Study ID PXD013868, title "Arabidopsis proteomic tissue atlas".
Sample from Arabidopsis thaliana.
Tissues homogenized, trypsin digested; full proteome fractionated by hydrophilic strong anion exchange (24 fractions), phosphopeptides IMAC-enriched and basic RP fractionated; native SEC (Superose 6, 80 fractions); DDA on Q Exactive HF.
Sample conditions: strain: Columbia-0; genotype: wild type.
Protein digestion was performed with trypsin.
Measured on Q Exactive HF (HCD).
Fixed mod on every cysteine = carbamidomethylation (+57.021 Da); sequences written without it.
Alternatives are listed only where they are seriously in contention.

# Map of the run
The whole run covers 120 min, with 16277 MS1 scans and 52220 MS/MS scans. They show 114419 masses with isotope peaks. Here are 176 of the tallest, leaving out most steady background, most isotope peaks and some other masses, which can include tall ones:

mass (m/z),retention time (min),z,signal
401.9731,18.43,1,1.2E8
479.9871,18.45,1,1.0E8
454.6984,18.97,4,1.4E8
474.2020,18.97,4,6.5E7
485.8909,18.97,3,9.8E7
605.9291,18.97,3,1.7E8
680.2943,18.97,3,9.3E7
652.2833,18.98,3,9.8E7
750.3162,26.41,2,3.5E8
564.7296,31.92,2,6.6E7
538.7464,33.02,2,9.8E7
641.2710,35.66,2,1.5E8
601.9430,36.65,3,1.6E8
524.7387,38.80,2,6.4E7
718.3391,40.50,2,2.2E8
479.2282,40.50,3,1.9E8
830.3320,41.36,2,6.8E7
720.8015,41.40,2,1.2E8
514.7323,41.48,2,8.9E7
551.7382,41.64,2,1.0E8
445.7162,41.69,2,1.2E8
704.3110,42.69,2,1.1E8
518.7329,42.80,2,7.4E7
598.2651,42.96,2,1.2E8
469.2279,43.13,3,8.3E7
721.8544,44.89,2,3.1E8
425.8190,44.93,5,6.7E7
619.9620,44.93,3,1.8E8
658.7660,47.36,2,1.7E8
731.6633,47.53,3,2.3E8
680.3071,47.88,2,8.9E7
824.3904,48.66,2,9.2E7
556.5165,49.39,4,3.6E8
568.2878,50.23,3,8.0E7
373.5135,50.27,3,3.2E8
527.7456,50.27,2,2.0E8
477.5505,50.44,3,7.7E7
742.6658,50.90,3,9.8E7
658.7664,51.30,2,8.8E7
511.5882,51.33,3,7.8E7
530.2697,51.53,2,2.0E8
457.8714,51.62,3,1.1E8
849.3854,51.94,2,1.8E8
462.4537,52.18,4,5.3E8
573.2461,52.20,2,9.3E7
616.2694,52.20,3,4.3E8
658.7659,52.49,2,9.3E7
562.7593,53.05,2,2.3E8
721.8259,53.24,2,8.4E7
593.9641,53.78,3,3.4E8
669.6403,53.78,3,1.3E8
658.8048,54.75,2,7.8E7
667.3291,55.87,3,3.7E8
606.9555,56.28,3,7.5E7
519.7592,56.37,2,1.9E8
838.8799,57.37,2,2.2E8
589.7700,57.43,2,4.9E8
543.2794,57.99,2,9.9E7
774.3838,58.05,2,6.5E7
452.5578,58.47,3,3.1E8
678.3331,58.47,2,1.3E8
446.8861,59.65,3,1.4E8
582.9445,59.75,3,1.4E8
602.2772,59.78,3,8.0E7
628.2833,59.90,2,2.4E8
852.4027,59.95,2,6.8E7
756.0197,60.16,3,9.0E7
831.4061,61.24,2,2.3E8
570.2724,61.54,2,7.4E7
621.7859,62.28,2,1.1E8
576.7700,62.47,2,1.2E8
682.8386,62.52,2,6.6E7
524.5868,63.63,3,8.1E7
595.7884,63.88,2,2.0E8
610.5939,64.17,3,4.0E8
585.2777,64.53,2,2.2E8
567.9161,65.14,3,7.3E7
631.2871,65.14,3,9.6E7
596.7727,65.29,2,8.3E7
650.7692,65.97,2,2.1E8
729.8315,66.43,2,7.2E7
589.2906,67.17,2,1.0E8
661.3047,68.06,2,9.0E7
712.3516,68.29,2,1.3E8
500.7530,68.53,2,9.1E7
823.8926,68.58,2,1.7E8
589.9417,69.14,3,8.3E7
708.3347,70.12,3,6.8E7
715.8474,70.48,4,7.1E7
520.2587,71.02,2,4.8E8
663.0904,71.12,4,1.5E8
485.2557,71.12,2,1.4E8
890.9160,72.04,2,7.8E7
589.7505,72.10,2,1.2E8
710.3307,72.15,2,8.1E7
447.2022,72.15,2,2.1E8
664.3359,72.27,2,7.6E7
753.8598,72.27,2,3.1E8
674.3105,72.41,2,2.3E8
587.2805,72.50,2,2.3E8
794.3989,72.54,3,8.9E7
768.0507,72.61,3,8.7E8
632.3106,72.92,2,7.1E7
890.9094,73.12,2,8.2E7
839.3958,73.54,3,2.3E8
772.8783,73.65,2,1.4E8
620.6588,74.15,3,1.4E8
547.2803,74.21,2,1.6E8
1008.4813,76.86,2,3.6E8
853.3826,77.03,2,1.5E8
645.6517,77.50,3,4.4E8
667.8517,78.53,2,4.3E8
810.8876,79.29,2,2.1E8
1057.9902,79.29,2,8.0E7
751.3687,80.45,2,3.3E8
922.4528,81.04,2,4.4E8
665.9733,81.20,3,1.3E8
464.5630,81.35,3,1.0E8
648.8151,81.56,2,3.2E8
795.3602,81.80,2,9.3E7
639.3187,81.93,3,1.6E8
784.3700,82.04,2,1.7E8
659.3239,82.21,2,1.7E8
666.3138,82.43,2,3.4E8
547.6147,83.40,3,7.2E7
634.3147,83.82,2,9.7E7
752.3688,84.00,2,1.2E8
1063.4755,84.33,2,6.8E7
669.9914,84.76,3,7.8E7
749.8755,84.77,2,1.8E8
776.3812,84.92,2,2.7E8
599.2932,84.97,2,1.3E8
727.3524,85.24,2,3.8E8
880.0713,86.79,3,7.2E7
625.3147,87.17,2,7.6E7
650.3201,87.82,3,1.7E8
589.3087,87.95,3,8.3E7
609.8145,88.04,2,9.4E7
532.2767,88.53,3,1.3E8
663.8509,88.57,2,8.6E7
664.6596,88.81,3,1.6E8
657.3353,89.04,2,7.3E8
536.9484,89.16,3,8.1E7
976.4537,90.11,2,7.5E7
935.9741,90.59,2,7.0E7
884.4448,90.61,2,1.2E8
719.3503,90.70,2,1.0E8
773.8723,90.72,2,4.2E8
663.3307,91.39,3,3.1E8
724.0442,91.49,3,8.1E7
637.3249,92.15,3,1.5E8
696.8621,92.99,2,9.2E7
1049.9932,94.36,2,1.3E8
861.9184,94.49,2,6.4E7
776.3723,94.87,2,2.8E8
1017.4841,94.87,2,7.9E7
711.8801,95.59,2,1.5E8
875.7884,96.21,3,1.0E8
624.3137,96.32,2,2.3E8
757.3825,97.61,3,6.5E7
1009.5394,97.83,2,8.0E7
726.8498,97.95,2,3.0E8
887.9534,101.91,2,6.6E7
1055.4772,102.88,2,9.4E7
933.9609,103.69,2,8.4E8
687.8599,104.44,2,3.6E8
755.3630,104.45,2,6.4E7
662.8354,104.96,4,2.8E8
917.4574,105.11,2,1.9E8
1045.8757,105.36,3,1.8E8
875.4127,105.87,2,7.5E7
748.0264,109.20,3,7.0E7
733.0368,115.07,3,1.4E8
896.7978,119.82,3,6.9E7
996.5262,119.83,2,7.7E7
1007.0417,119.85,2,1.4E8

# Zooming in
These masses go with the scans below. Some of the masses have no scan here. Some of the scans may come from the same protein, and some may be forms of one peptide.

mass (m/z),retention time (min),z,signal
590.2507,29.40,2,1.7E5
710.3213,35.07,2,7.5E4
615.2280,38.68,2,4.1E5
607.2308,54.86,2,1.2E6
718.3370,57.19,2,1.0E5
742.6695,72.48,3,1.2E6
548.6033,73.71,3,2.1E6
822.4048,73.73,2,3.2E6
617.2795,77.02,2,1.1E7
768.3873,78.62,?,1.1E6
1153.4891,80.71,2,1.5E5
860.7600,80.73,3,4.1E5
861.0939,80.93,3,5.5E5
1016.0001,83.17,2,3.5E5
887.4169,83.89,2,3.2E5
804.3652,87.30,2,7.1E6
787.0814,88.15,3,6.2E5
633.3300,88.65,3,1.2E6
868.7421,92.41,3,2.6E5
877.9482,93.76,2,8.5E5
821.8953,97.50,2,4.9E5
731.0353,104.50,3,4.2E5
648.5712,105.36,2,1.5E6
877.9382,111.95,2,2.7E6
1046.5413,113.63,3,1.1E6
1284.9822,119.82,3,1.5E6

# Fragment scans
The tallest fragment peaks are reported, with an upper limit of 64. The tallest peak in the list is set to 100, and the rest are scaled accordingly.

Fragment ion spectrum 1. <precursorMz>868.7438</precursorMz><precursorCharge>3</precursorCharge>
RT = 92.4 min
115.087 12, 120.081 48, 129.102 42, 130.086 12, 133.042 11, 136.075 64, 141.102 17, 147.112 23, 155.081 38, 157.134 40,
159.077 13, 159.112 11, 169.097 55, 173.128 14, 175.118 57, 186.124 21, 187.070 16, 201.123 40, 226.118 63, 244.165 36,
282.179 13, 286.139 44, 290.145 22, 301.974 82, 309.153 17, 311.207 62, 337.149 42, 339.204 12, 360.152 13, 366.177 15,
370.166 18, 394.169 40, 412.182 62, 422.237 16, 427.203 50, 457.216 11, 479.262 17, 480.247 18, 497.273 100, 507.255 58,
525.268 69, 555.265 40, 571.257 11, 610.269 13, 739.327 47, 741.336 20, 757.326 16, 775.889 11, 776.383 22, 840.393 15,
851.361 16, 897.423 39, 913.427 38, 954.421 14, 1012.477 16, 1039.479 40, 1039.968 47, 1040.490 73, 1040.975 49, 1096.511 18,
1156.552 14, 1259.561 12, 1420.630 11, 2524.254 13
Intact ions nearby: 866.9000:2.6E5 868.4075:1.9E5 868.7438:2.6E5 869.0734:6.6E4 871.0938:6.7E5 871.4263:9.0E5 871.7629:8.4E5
Peptide: GEGPAIGIDLGTTYSCVGVW[Oxidation]QHDR, probability 35%
Source protein: Heat shock 70 kDa protein 1 (HSP70-1, P22953) (or a close relative), if the peptide is right
Annotated peaks: 175.118: y1 | 290.145: y2 | 427.203: y3 | 555.265: y4 | 757.326: y5 | 913.427: y7 | 457.216: y7 2+ | 1012.477: y8 | 1259.561: y10 | 1040.490: y18 2+ | 187.070: b2 | 412.182: b5 | 525.268: b6 | 739.327: y5-H2O | 370.166: y5-H2O 2+ | 394.169: b5-H2O | 507.255: b6-H2O | 159.077: a2 | 497.273: a6 | 226.118: internal GPA | 282.179: internal PAI | 286.139: internal GID | 339.204: internal GPAI | 133.042: imm C(cam) | 136.075: imm Y

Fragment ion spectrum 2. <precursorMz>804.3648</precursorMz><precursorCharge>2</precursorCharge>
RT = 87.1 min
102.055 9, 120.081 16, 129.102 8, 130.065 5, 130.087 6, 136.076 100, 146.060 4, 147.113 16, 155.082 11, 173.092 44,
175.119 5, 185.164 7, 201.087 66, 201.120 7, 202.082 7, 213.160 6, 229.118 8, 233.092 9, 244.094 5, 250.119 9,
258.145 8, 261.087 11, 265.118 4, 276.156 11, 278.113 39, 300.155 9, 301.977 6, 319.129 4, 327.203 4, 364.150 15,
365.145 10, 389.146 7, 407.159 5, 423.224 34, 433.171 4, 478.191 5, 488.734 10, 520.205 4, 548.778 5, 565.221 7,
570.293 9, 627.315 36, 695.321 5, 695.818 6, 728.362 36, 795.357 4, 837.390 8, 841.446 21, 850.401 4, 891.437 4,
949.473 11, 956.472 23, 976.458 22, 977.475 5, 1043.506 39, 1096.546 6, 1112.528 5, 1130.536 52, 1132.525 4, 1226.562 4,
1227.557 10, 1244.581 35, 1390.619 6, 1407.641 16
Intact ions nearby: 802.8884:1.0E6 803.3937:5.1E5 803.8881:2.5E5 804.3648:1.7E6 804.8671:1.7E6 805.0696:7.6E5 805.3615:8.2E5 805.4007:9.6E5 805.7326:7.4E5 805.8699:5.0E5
Peptide: AEYNSSDLTGFFEK, probability 99%
Source protein: Nudix hydrolase 20, chloroplastic (NUDT20, Q8VXZ0)
Annotated peaks: 147.113: y1 | 276.156: y2 | 423.224: y3 | 570.293: y4 | 627.315: y5 | 728.362: y6 | 841.446: y7 | 956.472: y8 | 1043.506: y9 | 1130.536: y10 | 1244.581: y11 | 1407.641: y12 | 201.087: b2 | 364.150: b3 | 478.191: b4 | 565.221: b5 | 129.102: y1-H2O | 130.087: y1-NH3 | 258.145: y2-H2O | 1112.528: y10-H2O | 1226.562: y11-H2O | 1227.557: y11-NH3 | 1390.619: y12-NH3 | 695.321: y12-H2O 2+ | 695.818: y12-NH3 2+ | 173.092: a2 | 795.357: prec-H2O 2+ | 202.082: internal NS | 229.118: internal DL | 250.119: internal YN-CO | 278.113: internal YN | 365.145: internal YNS | 389.146: internal EYN-H2O | 407.159: internal EYN | 102.055: imm E | 120.081: imm F | 136.076: imm Y

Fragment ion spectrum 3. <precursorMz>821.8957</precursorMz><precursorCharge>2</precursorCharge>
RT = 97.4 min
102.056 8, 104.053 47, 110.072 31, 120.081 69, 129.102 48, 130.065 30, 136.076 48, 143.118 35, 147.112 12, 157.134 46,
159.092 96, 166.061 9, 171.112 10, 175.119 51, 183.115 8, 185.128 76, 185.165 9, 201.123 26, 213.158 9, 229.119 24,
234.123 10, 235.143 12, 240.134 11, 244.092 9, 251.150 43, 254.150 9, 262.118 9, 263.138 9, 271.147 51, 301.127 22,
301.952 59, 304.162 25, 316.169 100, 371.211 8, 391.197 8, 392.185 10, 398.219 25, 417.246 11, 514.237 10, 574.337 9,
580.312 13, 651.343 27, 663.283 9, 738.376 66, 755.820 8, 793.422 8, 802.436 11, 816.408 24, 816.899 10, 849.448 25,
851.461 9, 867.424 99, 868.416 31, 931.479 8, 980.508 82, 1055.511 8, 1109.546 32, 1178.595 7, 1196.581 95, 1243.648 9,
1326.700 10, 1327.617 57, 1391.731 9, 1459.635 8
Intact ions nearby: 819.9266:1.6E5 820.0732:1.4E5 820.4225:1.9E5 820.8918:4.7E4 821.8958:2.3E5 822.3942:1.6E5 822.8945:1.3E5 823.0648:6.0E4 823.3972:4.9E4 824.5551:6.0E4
Peptide: ALMMSEIESAYLER, probability 99%
Source protein: Zinc protease PQQL-like (At5g56730, Q9FJT9)
Annotated peaks: 175.119: y1 | 304.162: y2 | 417.246: y3 | 580.312: y4 | 651.343: y5 | 738.376: y6 | 867.424: y7 | 980.508: y8 | 1109.546: y9 | 1196.581: y10 | 1327.617: y11 | 185.128: b2 | 316.169: b3 | 663.283: b6 | 157.134: a2 | 102.056: imm E | 104.053: imm M | 136.076: imm Y

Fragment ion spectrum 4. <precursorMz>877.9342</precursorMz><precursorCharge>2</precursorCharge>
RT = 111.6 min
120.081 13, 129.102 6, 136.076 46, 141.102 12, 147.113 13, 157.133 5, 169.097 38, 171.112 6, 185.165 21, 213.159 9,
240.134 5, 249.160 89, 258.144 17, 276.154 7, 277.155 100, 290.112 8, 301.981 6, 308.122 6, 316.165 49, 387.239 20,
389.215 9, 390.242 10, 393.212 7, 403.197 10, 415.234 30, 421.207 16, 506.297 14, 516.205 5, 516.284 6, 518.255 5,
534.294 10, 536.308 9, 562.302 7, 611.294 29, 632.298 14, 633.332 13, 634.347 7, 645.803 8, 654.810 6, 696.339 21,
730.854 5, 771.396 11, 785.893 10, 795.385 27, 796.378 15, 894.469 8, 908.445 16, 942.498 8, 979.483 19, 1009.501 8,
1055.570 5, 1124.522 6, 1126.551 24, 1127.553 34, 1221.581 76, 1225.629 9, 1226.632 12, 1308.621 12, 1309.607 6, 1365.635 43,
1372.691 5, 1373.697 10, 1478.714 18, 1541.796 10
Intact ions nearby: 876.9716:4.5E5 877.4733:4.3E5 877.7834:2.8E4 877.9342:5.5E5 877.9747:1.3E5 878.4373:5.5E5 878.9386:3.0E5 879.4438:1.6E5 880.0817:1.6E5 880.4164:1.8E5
Peptide: YLLGSPDDVVCFLEK, probability 99%
Source protein: Alpha,alpha-trehalose-phosphate synthase [UDP-forming] 1 (TPS1, Q9SYM4)
Annotated peaks: 147.113: y1 | 276.154: y2 | 536.308: y4 | 696.339: y5 | 894.469: y7 | 1009.501: y8 | 1124.522: y9 | 1221.581: y10 | 611.294: y10 2+ | 1308.621: y11 | 654.810: y11 2+ | 1365.635: y12 | 1478.714: y13 | 277.155: b2 | 390.242: b3 | 534.294: b5 | 129.102: y1-H2O | 258.144: y2-H2O | 645.803: y11-H2O 2+ | 730.854: y13-H2O 2+ | 516.284: b5-H2O | 249.160: a2 | 506.297: a5 | 171.112: internal LG | 120.081: imm F | 136.076: imm Y

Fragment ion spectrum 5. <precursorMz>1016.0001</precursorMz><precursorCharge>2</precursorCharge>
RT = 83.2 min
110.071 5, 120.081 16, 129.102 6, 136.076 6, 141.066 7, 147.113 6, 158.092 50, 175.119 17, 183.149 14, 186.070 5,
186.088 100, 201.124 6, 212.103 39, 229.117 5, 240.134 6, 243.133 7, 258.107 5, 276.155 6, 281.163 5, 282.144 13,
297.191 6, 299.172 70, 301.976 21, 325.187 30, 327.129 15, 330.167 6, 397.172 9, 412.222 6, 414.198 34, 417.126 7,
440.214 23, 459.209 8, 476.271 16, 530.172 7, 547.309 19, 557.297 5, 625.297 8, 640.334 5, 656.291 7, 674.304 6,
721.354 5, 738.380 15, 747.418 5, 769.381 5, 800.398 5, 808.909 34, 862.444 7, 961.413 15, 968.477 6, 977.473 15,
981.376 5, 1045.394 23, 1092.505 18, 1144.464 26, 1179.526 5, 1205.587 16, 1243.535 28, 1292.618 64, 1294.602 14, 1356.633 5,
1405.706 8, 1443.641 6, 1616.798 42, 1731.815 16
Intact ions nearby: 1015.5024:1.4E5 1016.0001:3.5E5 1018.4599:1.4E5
Peptide: NAIDPNISLDDDTVASIEK at M+1, probability 99%
Source protein: Receptor-like kinase TMK3 (TMK3, Q9SIT1)
Annotated peaks: 147.113: y1 | 276.155: y2 | 476.271: y4 | 547.309: y5 | 747.418: y7 | 862.444: y8 | 977.473: y9 | 1092.505: y10 | 1205.587: y11 | 1292.618: y12 | 1405.706: y13 | 1616.798: y15 | 808.909: y15 2+ | 1731.815: y16 | 186.088: b2 | 299.172: b3 | 414.198: b4 | 625.297: b6 | 738.380: b7 | 129.102: y1-H2O | 800.398: y15-NH3 2+ | 281.163: b3-H2O | 282.144: b3-NH3 | 397.172: b4-NH3 | 721.354: b7-NH3 | 158.092: a2 | 201.124: internal IS | 212.103: internal PN | 229.117: internal ID | 243.133: internal IE | 325.187: internal PNI | 327.129: internal DPN | 330.167: internal SIE | 412.222: internal PNIS | 440.214: internal IDPN | 640.334: internal PNISLD

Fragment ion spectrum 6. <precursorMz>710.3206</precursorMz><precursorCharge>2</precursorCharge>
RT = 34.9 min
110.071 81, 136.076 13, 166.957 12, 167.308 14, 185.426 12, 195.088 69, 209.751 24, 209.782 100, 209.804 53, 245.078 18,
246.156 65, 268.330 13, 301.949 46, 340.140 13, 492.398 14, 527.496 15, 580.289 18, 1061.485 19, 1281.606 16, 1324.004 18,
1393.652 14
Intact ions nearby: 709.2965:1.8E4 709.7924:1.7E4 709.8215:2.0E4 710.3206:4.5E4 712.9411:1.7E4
Peptide: HGYTNDELQDAR at M+1, probability 85%
Source protein: Factor of DNA methylation 4 (FDM4, Q9LMH6)
Annotated peaks: 246.156: y2 | 1061.485: y9 | 195.088: b2 | 340.140: b3-H2O | 245.078: internal DE | 110.071: imm H | 136.076: imm Y

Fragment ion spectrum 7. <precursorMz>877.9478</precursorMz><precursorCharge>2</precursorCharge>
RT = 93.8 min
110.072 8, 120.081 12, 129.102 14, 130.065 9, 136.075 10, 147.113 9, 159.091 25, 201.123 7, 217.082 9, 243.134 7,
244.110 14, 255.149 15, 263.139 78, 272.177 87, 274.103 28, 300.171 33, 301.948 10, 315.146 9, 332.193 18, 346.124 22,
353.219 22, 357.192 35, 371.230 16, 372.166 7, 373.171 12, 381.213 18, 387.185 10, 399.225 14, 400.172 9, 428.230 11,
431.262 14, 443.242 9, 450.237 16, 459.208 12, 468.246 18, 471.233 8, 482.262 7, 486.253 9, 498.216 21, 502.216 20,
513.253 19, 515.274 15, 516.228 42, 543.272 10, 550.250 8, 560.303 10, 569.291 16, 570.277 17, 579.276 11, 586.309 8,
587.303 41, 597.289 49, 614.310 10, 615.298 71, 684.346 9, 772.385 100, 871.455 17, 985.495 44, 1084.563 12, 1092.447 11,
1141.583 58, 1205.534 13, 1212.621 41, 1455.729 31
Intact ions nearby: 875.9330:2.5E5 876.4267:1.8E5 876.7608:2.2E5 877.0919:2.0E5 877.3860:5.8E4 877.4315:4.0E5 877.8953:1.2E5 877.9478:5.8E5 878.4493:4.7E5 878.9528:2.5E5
Peptide: WIGWAGVNVPDEVGQK, probability 99%
Source protein: Alpha,alpha-trehalose-phosphate synthase [UDP-forming] 1 (TPS1, Q9SYM4)
Annotated peaks: 147.113: y1 | 332.193: y3 | 431.262: y4 | 560.303: y5 | 772.385: y7 | 871.455: y8 | 985.495: y9 | 1084.563: y10 | 1141.583: y11 | 1212.621: y12 | 1455.729: y14 | 300.171: b2 | 357.192: b3 | 543.272: b4 | 614.310: b5 | 129.102: y1-H2O | 272.177: a2 | 515.274: a4 | 244.110: internal GW | 315.146: internal GWA | 372.166: internal GWAG | 428.230: internal IGWA | 498.216: internal PDEVG | 159.091: imm W
Probably mixed in: TGDLYICDGYFGVM[Oxidation]K, 2+, precursor 877.89. Ions: 274.103: b3 | 387.185: b4 | 450.237: y4 | 550.250: b5 | 1092.447: y9 | 1205.534: y10

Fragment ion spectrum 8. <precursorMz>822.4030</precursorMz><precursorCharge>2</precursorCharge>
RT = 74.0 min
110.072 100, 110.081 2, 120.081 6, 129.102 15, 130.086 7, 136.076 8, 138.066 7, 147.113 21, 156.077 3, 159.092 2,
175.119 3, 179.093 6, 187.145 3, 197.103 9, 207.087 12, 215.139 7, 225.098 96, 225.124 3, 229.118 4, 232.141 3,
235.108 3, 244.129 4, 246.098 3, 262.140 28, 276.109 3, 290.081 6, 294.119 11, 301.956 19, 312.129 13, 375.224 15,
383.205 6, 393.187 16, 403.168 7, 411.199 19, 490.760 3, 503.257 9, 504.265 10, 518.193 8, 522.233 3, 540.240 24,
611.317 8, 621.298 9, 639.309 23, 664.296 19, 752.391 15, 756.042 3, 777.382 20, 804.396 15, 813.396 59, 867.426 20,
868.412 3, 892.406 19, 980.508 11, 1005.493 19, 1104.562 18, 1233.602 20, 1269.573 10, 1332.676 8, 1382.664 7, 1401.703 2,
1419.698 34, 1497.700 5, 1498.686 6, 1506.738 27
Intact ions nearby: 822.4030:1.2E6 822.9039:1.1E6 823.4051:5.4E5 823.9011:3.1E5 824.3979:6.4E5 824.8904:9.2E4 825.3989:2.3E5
Peptide: HSSVEVIDICEIDK, probability 99%
Source protein: Spermine synthase (SPMS, Q94BN2)
Annotated peaks: 147.113: y1 | 262.140: y2 | 375.224: y3 | 504.265: y4 | 664.296: y5 | 777.382: y6 | 892.406: y7 | 1005.493: y8 | 503.257: y8 2+ | 1104.562: y9 | 1233.602: y10 | 1332.676: y11 | 1419.698: y12 | 1506.738: y13 | 225.098: b2 | 312.129: b3 | 411.199: b4 | 540.240: b5 | 639.309: b6 | 752.391: b7 | 867.426: b8 | 980.508: b9 | 490.760: b9 2+ | 1269.573: b11 | 1382.664: b12 | 1497.700: b13 | 129.102: y1-H2O | 130.086: y1-NH3 | 244.129: y2-H2O | 1401.703: y12-H2O | 207.087: b2-H2O | 294.119: b3-H2O | 393.187: b4-H2O | 522.233: b5-H2O | 621.298: b6-H2O | 197.103: a2 | 383.205: a4 | 611.317: a6 | 813.396: prec-H2O 2+ | 229.118: internal VE | 290.081: internal CE | 518.193: internal DICE | 110.072: imm H

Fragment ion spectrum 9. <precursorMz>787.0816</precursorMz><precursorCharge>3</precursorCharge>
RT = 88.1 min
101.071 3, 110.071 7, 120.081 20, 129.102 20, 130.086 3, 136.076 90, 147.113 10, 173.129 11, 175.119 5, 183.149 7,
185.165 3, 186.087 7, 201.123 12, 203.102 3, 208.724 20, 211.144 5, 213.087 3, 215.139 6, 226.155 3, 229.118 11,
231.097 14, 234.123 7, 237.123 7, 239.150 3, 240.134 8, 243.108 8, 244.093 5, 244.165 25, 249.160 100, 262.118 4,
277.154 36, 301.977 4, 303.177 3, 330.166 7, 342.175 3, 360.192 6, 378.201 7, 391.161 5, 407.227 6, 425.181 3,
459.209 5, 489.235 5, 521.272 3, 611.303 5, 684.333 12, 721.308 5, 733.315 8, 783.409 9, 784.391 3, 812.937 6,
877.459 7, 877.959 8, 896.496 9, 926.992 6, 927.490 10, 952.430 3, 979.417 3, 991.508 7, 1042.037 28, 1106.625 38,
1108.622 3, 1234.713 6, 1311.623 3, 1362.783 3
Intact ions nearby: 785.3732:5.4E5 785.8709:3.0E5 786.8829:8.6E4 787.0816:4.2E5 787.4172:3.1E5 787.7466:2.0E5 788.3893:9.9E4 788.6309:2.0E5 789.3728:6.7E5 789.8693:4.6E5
Peptide: YLTEVEFDQKPIIVYNYPK, probability 99%
Source protein: Asparagine--tRNA ligase, cytoplasmic 3 (SYNC3, Q9SSK1)
Annotated peaks: 147.113: y1 | 244.165: y2 | 407.227: y3 | 521.272: y4 | 684.333: y5 | 783.409: y6 | 896.496: y7 | 1106.625: y9 | 1234.713: y10 | 1362.783: y11 | 812.937: y13 2+ | 877.459: y14 2+ | 926.992: y15 2+ | 991.508: y16 2+ | 1042.037: y17 2+ | 277.154: b2 | 378.201: b3 | 129.102: y1-H2O | 130.086: y1-NH3 | 226.155: y2-H2O | 360.192: b3-H2O | 489.235: b4-H2O | 249.160: a2 | 183.149: internal PI-CO | 201.123: internal EV-CO | 203.102: internal TE-CO | 211.144: internal PI | 213.087: internal TE-H2O | 215.139: internal LT | 229.118: internal EV | 231.097: internal TE | 244.093: internal DQ | 330.166: internal TEV | 391.161: internal FDQ | 459.209: internal TEVE | 101.071: imm Q | 120.081: imm F | 136.076: imm Y | 877.959: y14 2+ M+1 | 927.490: y15 2+ M+1

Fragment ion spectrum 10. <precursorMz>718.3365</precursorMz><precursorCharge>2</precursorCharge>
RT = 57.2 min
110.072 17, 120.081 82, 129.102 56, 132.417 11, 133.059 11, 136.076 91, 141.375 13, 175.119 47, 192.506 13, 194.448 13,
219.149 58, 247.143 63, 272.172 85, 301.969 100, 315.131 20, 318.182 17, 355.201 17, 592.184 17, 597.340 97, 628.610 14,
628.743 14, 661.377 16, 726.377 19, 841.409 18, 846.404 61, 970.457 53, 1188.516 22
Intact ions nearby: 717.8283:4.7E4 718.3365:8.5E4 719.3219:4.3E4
Peptide: VFAM[Oxidation]EDEPEVPR at M+1, probability 99%
Source protein: Probable protein phosphatase 2C 52 (At4g03415, Q8GY60)
Annotated peaks: 175.119: y1 | 272.172: y2 | 597.340: y5 | 726.377: y6 | 841.409: y7 | 970.457: y8 | 1188.516: y10 | 247.143: b2 | 318.182: b3 | 219.149: a2 | 120.081: imm F

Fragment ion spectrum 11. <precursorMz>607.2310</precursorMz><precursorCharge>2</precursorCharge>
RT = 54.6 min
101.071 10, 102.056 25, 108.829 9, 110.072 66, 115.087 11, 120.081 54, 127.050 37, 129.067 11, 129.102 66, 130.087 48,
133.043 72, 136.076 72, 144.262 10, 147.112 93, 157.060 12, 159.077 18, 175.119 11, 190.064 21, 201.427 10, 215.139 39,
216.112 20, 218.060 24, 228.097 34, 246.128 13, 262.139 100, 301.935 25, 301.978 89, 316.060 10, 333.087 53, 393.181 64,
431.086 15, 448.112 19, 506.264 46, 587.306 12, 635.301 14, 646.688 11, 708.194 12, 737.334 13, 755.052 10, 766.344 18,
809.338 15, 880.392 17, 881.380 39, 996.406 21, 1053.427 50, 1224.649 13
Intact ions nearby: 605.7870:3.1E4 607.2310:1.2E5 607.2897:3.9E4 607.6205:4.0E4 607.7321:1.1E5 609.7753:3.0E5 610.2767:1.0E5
Peptide: CGDDMELMDK, probability 99%
Source protein: Asparagine--tRNA ligase, cytoplasmic 3 (SYNC3, Q9SSK1)
Annotated peaks: 147.112: y1 | 262.139: y2 | 393.181: y3 | 506.264: y4 | 635.301: y5 | 766.344: y6 | 881.380: y7 | 996.406: y8 | 1053.427: y9 | 218.060: b2 | 333.087: b3 | 448.112: b4 | 708.194: b6 | 129.102: y1-H2O | 130.087: y1-NH3 | 133.043: a1 | 190.064: a2 | 102.056: imm E

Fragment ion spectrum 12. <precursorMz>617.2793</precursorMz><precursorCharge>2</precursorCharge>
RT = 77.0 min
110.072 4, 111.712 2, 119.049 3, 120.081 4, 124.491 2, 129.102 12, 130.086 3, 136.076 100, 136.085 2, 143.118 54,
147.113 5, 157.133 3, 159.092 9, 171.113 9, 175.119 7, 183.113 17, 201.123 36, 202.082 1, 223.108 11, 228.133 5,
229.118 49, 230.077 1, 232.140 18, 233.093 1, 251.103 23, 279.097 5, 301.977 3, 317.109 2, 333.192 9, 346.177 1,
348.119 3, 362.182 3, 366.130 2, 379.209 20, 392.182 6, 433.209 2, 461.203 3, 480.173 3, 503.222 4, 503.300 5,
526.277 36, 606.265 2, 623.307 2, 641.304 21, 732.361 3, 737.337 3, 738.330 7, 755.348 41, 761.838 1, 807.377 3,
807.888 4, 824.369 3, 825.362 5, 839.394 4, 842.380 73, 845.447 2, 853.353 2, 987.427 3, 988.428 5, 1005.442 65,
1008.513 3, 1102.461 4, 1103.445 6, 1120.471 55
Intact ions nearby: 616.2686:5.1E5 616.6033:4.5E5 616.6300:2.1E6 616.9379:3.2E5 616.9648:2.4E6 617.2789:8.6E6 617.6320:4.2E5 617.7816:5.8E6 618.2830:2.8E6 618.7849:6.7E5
Peptide: IDYSNDFFGR, probability 99%
Source protein: Asparagine--tRNA ligase, cytoplasmic 3 (SYNC3, Q9SSK1)
Annotated peaks: 175.119: y1 | 232.140: y2 | 379.209: y3 | 526.277: y4 | 641.304: y5 | 755.348: y6 | 842.380: y7 | 1005.442: y8 | 503.222: y8 2+ | 1120.471: y9 | 229.118: b2 | 392.182: b3 | 362.182: y3-NH3 | 737.337: y6-H2O | 824.369: y7-H2O | 987.427: y8-H2O | 1102.461: y9-H2O | 1103.445: y9-NH3 | 461.203: b4-H2O | 201.123: a2 | 202.082: internal SN | 223.108: internal YS-CO | 230.077: internal ND | 233.093: internal YS-H2O | 251.103: internal YS | 279.097: internal DY | 317.109: internal SND | 348.119: internal DYS-H2O | 366.130: internal DYS | 480.173: internal DYSN | 120.081: imm F | 136.076: imm Y
Probably mixed in: GIGVDNM[Oxidation]HYLNDGLWK, 3+, precursor 616.63. Ions: 147.113: y1 | 171.113: b2 | 228.133: b3 | 333.192: y2 | 503.300: y4 | 845.447: y7 | 1008.513: y8

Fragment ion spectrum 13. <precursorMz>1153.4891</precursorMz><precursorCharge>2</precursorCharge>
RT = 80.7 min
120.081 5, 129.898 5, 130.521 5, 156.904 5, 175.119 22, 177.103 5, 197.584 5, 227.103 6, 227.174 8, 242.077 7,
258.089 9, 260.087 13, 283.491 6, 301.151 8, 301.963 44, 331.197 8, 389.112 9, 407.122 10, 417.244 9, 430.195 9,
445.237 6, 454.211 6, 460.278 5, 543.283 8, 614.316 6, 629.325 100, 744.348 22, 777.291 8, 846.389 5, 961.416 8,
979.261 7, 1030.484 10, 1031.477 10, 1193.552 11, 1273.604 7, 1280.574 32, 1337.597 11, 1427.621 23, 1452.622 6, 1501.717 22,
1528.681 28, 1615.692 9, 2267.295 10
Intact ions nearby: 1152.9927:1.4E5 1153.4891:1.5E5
Peptide: GSDM[Oxidation]PCLTFSYNATDPDLER at M+1, probability 99%
Source protein: DNA-directed RNA polymerase V subunit 1 (NRPE1, Q5D869)
Annotated peaks: 175.119: y1 | 417.244: y3 | 629.325: y5 | 744.348: y6 | 1030.484: y9 | 1193.552: y10 | 1280.574: y11 | 1528.681: y13 | 260.087: b3 | 407.122: b4 | 777.291: b7 | 242.077: b3-H2O | 389.112: b4-H2O | 258.089: internal PC | 120.081: imm F

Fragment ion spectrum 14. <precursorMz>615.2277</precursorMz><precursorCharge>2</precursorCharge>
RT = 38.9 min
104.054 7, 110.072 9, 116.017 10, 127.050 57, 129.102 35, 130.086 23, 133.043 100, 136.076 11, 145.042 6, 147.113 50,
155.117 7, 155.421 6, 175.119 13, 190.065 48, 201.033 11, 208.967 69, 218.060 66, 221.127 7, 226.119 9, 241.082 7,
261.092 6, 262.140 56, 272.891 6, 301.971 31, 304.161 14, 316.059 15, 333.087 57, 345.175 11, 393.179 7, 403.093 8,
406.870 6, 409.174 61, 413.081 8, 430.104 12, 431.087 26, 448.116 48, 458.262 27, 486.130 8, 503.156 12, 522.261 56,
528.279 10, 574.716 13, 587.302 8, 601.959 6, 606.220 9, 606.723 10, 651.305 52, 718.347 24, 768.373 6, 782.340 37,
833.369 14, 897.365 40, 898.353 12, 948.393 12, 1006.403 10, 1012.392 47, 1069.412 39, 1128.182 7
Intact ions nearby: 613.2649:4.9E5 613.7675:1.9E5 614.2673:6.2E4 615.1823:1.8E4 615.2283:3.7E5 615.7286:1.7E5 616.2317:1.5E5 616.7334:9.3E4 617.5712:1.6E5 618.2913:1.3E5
Compared with scan 11, the neutral mass is about 15.99 Da heavier. Recurring here: scan 11's b2, b3, b4, y1 and y2. Shifted by that mass: that scan's y3 to 409.174, y4 to 522.261, y5 to 651.305, y6 to 782.340, y7 to 897.365.
Peptide: CGDDMELM[Oxidation]DK, probability 99%
Source protein: Asparagine--tRNA ligase, cytoplasmic 3 (SYNC3, Q9SSK1)
Annotated peaks: 147.113: y1 | 262.140: y2 | 409.174: y3 | 522.261: y4 | 651.305: y5 | 782.340: y6 | 897.365: y7 | 1012.392: y8 | 1069.412: y9 | 218.060: b2 | 333.087: b3 | 448.116: b4 | 129.102: y1-H2O | 130.086: y1-NH3 | 345.175: y3-CH4SO | 458.262: y4-CH4SO | 587.302: y5-CH4SO | 718.347: y6-CH4SO | 833.369: y7-CH4SO | 948.393: y8-CH4SO | 430.104: b4-H2O | 133.043: a1 | 190.065: a2 | 606.220: prec-H2O 2+ | 606.723: prec-NH3 2+ | 261.092: internal ME | 104.054: imm M

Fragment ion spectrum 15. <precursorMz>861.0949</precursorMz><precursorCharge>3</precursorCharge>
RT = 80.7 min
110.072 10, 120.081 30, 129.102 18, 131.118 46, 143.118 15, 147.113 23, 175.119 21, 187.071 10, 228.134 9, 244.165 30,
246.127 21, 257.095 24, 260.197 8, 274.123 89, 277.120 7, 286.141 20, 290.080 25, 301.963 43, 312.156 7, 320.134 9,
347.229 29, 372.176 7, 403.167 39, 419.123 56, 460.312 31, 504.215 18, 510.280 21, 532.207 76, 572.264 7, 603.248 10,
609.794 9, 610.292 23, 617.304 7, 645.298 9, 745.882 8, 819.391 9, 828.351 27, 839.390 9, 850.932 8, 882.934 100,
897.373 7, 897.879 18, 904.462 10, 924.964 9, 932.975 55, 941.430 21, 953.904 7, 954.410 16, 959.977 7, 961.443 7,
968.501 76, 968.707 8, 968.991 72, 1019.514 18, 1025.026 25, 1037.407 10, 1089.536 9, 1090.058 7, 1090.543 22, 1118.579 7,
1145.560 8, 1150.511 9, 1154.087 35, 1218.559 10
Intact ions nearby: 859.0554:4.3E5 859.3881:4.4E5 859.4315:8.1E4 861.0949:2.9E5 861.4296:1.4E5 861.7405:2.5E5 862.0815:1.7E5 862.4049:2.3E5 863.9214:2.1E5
Peptide: ICEEIAGGLNNGPHVVDETDLSLK at M+1, probability 99%
Source protein: 65-kDa microtubule-associated protein 2 (MAP65-2, Q8LEG3)
Annotated peaks: 147.113: y1 | 260.197: y2 | 347.229: y3 | 460.312: y4 | 1019.514: y9 | 1118.579: y10 | 904.462: y17 2+ | 932.975: y18 2+ | 968.501: y19 2+ | 1025.026: y20 2+ | 1089.536: y21 2+ | 1154.087: y22 2+ | 274.123: b2 | 403.167: b3 | 532.207: b4 | 645.298: b5 | 129.102: y1-H2O | 959.977: y19-NH3 2+ | 1145.560: y22-NH3 2+ | 246.127: a2 | 504.215: a4 | 228.134: internal LN | 290.080: internal CE | 372.176: internal EEI | 419.123: internal CEE | 110.072: imm H

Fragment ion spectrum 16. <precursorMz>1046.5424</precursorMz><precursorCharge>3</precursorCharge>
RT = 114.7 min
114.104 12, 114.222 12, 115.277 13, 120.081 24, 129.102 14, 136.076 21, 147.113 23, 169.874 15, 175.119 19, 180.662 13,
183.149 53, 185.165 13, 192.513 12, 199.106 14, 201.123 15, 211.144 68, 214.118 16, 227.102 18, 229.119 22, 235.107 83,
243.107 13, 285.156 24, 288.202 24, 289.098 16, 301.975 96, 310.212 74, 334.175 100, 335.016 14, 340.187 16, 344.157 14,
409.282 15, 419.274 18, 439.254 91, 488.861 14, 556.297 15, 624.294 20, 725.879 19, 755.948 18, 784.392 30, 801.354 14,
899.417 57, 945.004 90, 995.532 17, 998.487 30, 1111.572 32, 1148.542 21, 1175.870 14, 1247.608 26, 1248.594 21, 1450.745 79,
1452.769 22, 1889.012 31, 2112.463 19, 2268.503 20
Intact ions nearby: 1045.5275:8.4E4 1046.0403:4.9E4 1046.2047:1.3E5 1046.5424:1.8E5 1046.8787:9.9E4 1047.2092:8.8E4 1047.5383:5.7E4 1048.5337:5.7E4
Peptide: no peptide assigned

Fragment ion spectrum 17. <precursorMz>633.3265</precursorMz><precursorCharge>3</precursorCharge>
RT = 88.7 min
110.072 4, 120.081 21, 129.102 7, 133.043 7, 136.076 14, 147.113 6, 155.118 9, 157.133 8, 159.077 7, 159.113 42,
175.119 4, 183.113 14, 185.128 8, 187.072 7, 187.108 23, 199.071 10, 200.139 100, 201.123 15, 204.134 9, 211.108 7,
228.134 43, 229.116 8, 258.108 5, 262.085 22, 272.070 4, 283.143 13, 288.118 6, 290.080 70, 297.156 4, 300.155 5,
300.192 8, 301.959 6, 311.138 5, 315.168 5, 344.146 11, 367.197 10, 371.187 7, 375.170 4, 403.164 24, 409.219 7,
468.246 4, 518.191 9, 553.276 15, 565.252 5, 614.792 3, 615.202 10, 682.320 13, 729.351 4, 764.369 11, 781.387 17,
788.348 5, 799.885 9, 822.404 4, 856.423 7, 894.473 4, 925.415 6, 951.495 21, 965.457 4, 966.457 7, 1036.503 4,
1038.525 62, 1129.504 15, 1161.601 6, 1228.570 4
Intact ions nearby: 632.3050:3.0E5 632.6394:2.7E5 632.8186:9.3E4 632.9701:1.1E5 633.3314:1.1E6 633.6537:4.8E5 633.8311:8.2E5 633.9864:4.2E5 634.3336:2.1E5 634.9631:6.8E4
Peptide: SVLAADLVGFHTYDYAR, probability 90%
Source protein: Alpha,alpha-trehalose-phosphate synthase [UDP-forming] 1 (TPS1, Q9SYM4)
Annotated peaks: 175.119: y1 | 409.219: y3 | 788.348: y6 | 925.415: y7 | 1129.504: y9 | 565.252: y9 2+ | 1228.570: y10 | 614.792: y10 2+ | 764.369: y13 2+ | 799.885: y14 2+ | 856.423: y15 2+ | 187.108: b2 | 300.192: b3 | 159.113: a2 | 258.108: internal AAD | 300.155: internal ADL | 110.072: imm H | 120.081: imm F | 136.076: imm Y

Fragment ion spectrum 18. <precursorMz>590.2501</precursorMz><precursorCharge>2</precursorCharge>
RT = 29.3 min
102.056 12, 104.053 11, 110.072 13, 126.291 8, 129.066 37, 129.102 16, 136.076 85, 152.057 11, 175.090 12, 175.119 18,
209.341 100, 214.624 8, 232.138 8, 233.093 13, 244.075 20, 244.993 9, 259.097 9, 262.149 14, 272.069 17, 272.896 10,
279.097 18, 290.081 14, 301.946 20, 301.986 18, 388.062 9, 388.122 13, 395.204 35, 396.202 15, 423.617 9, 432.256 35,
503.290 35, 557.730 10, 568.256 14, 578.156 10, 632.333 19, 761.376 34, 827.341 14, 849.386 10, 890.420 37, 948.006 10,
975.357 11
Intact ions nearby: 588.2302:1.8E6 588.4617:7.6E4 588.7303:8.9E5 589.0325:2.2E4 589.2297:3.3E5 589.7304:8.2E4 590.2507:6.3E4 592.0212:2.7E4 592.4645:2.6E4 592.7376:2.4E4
Peptide: ECEEEAGISR, probability 99%
Source protein: Nudix hydrolase 20, chloroplastic (NUDT20, Q8VXZ0)
Annotated peaks: 175.119: y1 | 262.149: y2 | 432.256: y4 | 503.290: y5 | 632.333: y6 | 761.376: y7 | 890.420: y8 | 290.081: b2 | 272.069: b2-H2O | 102.056: a1

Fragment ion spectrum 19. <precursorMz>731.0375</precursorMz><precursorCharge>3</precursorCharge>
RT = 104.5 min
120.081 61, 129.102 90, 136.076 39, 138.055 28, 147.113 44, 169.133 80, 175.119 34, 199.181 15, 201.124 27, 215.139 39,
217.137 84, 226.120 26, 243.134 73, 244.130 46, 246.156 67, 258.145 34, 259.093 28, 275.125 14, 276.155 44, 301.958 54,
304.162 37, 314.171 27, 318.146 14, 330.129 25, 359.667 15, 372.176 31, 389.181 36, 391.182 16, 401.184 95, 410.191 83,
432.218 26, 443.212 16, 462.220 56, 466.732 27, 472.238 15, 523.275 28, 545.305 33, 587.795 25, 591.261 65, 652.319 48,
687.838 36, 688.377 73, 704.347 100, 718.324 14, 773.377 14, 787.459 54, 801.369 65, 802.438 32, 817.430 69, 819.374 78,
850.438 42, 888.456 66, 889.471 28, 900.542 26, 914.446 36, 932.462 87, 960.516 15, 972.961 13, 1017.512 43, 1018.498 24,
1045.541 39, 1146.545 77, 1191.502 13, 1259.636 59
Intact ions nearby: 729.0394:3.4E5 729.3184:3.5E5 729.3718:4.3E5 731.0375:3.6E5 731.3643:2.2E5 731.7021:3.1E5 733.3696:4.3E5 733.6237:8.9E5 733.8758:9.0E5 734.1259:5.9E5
Peptide: HHESINTIIEEAILEADEK, probability 99%
Source protein: Protein CER1-like 1 (At1g02190, F4HVX7)
Annotated peaks: 147.113: y1 | 276.155: y2 | 391.182: y3 | 462.220: y4 | 591.261: y5 | 704.347: y6 | 817.430: y7 | 1017.512: y9 | 1146.545: y10 | 1259.636: y11 | 275.125: b2 | 718.324: b6 | 359.667: b6 2+ | 819.374: b7 | 410.191: b7 2+ | 932.462: b8 | 466.732: b8 2+ | 1045.541: b9 | 523.275: b9 2+ | 587.795: b10 2+ | 652.319: b11 2+ | 687.838: b12 2+ | 129.102: y1-H2O | 258.145: y2-H2O | 801.369: b7-H2O | 401.184: b7-H2O 2+ | 914.446: b8-H2O | 201.124: internal SI | 215.139: internal TI | 243.134: internal IE | 259.093: internal EE | 314.171: internal EAI | 330.129: internal EEA | 372.176: internal IEE | 443.212: internal IEEA

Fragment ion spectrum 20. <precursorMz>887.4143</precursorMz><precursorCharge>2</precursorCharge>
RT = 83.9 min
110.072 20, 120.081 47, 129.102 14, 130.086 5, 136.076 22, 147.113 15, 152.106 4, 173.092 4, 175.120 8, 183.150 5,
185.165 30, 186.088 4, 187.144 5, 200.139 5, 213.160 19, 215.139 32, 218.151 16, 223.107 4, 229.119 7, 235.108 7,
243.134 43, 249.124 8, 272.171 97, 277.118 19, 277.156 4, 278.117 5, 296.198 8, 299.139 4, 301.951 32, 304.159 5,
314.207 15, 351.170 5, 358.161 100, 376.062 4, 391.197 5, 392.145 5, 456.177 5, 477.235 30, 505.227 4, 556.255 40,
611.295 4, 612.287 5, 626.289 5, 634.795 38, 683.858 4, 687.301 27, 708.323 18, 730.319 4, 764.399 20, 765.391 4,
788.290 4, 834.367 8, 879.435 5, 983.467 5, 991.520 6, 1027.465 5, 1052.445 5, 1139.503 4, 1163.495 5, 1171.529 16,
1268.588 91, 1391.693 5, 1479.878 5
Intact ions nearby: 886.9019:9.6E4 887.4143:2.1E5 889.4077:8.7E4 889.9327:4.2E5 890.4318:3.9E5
Peptide: LEDFPGSSESFEMVAK at M+1, probability 90%
Source protein: BTB/POZ domain-containing protein At5g66560 (At5g66560, Q94A73)
Annotated peaks: 147.113: y1 | 218.151: y2 | 1027.465: y9 | 1171.529: y11 | 1268.588: y12 | 634.795: y12 2+ | 708.323: y13 2+ | 243.134: b2 | 358.161: b3 | 505.227: b4 | 129.102: y1-H2O | 130.086: y1-NH3 | 200.139: y2-H2O | 626.289: y12-NH3 2+ | 215.139: a2 | 477.235: a4 | 235.108: internal SF | 249.124: internal FE-CO | 277.118: internal FE | 392.145: internal EDF | 120.081: imm F

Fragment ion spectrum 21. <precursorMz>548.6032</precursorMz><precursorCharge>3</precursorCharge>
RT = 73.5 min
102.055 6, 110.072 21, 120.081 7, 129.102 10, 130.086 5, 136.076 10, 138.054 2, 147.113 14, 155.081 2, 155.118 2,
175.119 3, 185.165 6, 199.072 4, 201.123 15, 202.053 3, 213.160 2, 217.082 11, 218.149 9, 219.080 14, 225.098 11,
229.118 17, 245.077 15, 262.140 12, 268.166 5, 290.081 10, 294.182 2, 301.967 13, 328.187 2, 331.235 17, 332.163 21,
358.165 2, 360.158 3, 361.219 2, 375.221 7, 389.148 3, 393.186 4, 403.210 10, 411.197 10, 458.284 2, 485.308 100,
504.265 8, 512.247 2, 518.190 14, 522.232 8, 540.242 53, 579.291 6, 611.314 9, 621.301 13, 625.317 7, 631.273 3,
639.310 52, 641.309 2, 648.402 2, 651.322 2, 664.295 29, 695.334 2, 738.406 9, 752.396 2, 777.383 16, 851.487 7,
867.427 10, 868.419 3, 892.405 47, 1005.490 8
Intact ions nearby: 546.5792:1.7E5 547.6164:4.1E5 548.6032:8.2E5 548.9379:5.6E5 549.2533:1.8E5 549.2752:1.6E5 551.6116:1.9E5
The same neutral mass as scan 8, in a different charge state and at about the same time. The peaks in common include that scan's y1, y2, y3, y4, y5, y6, y7 and y8.
Peptide: HSSVEVIDICEIDK, probability 99%
Source protein: Spermine synthase (SPMS, Q94BN2)
Annotated peaks: 147.113: y1 | 262.140: y2 | 375.221: y3 | 504.265: y4 | 664.295: y5 | 777.383: y6 | 892.405: y7 | 1005.490: y8 | 225.098: b2 | 411.197: b4 | 540.242: b5 | 639.310: b6 | 752.396: b7 | 867.427: b8 | 129.102: y1-H2O | 130.086: y1-NH3 | 393.186: b4-H2O | 522.232: b5-H2O | 621.301: b6-H2O | 512.247: a5 | 611.314: a6 | 185.165: internal VI-CO | 201.123: internal VE-CO | 213.160: internal VI | 229.118: internal VE | 290.081: internal CE | 328.187: internal VEV | 389.148: internal DIC | 518.190: internal DICE | 102.055: imm E | 110.072: imm H

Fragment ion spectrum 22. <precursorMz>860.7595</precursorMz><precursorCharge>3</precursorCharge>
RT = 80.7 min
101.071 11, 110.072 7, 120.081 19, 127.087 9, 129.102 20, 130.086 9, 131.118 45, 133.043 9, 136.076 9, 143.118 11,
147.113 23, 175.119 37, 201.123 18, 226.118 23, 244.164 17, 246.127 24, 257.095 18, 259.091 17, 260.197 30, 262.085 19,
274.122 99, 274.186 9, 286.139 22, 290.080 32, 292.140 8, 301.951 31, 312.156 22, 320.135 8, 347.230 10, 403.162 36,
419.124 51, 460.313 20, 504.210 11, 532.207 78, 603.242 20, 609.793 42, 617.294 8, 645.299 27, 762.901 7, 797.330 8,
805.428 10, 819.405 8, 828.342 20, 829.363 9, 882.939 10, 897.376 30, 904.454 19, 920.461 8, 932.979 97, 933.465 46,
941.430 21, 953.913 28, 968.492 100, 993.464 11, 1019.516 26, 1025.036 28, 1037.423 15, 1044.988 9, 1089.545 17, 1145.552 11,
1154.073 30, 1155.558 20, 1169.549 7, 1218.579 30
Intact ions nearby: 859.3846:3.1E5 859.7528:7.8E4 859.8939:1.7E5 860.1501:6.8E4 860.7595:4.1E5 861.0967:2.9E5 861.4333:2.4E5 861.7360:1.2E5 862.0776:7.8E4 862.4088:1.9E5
Peptide: ICEEIAGGLNNGPHVVDETDLSLK, probability 99%
Source protein: 65-kDa microtubule-associated protein 2 (MAP65-2, Q8LEG3)
Annotated peaks: 147.113: y1 | 260.197: y2 | 347.230: y3 | 460.313: y4 | 805.428: y7 | 920.461: y8 | 1019.516: y9 | 819.405: y15 2+ | 904.454: y17 2+ | 932.979: y18 2+ | 968.492: y19 2+ | 1025.036: y20 2+ | 1089.545: y21 2+ | 1154.073: y22 2+ | 274.122: b2 | 403.162: b3 | 532.207: b4 | 645.299: b5 | 129.102: y1-H2O | 130.086: y1-NH3 | 1145.552: y22-NH3 2+ | 246.127: a2 | 504.210: a4 | 617.294: a5 | 201.123: internal LS | 259.091: internal EE | 262.085: internal CE-CO | 290.080: internal CE | 292.140: internal GPH | 419.124: internal CEE | 110.072: imm H | 133.043: imm C(cam)

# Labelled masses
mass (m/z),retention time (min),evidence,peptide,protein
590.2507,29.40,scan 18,ECEEEAGISR,NUDT20
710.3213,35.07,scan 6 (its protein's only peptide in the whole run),HGYTNDELQDAR at M+1,FDM4 (rests on one peptide)
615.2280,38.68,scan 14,CGDDMELM[Oxidation]DK,SYNC3
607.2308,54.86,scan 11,CGDDMELMDK,SYNC3
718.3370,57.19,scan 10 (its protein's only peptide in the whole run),VFAM[Oxidation]EDEPEVPR at M+1,At4g03415 (rests on one peptide)
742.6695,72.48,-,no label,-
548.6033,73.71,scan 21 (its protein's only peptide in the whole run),HSSVEVIDICEIDK,SPMS (rests on one peptide)
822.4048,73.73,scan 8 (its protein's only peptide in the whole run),HSSVEVIDICEIDK,SPMS (rests on one peptide)
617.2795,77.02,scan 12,IDYSNDFFGR,SYNC3
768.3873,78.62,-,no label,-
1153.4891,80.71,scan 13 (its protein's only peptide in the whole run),GSDM[Oxidation]PCLTFSYNATDPDLER at M+1,NRPE1 (rests on one peptide)
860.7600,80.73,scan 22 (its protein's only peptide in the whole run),ICEEIAGGLNNGPHVVDETDLSLK,MAP65-2 (rests on one peptide)
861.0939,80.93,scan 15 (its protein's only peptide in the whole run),ICEEIAGGLNNGPHVVDETDLSLK at M+1,MAP65-2 (rests on one peptide)
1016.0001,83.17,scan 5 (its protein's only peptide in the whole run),NAIDPNISLDDDTVASIEK at M+1,TMK3 (rests on one peptide)
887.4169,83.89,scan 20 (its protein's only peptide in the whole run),LEDFPGSSESFEMVAK at M+1,At5g66560 (rests on one peptide)
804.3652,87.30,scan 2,AEYNSSDLTGFFEK,NUDT20
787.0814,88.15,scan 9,YLTEVEFDQKPIIVYNYPK,SYNC3
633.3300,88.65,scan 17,SVLAADLVGFHTYDYAR,TPS1
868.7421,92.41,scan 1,GEGPAIGIDLGTTYSCVGVW[Oxidation]QHDR (only a guess),"HSP70-1 (or a close relative), if the peptide is right"
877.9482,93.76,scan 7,WIGWAGVNVPDEVGQK,TPS1
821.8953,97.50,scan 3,ALMMSEIESAYLER,At5g56730
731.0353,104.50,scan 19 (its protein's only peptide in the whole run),HHESINTIIEEAILEADEK,At1g02190 (rests on one peptide)
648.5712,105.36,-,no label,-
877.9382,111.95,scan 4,YLLGSPDDVVCFLEK,TPS1
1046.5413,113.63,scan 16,no label,-
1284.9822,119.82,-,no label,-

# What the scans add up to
- Scans 2 and 18: 2 peptides of Nudix hydrolase 20, chloroplastic (NUDT20, Q8VXZ0). These scans cover residues 71-84 and 259-268 of its 374 residues.
- Scans 4, 7 and 17: 3 peptides of Alpha,alpha-trehalose-phosphate synthase [UDP-forming] 1 (TPS1, Q9SYM4). These scans cover residues 136-151, 282-298 and 920-934 of its 942 residues.
- Scans 9, 11, 12 and 14: 3 peptides of Asparagine--tRNA ligase, cytoplasmic 3 (SYNC3, Q9SSK1). These scans cover residues 295-304, 381-390 and 448-466 of its 571 residues.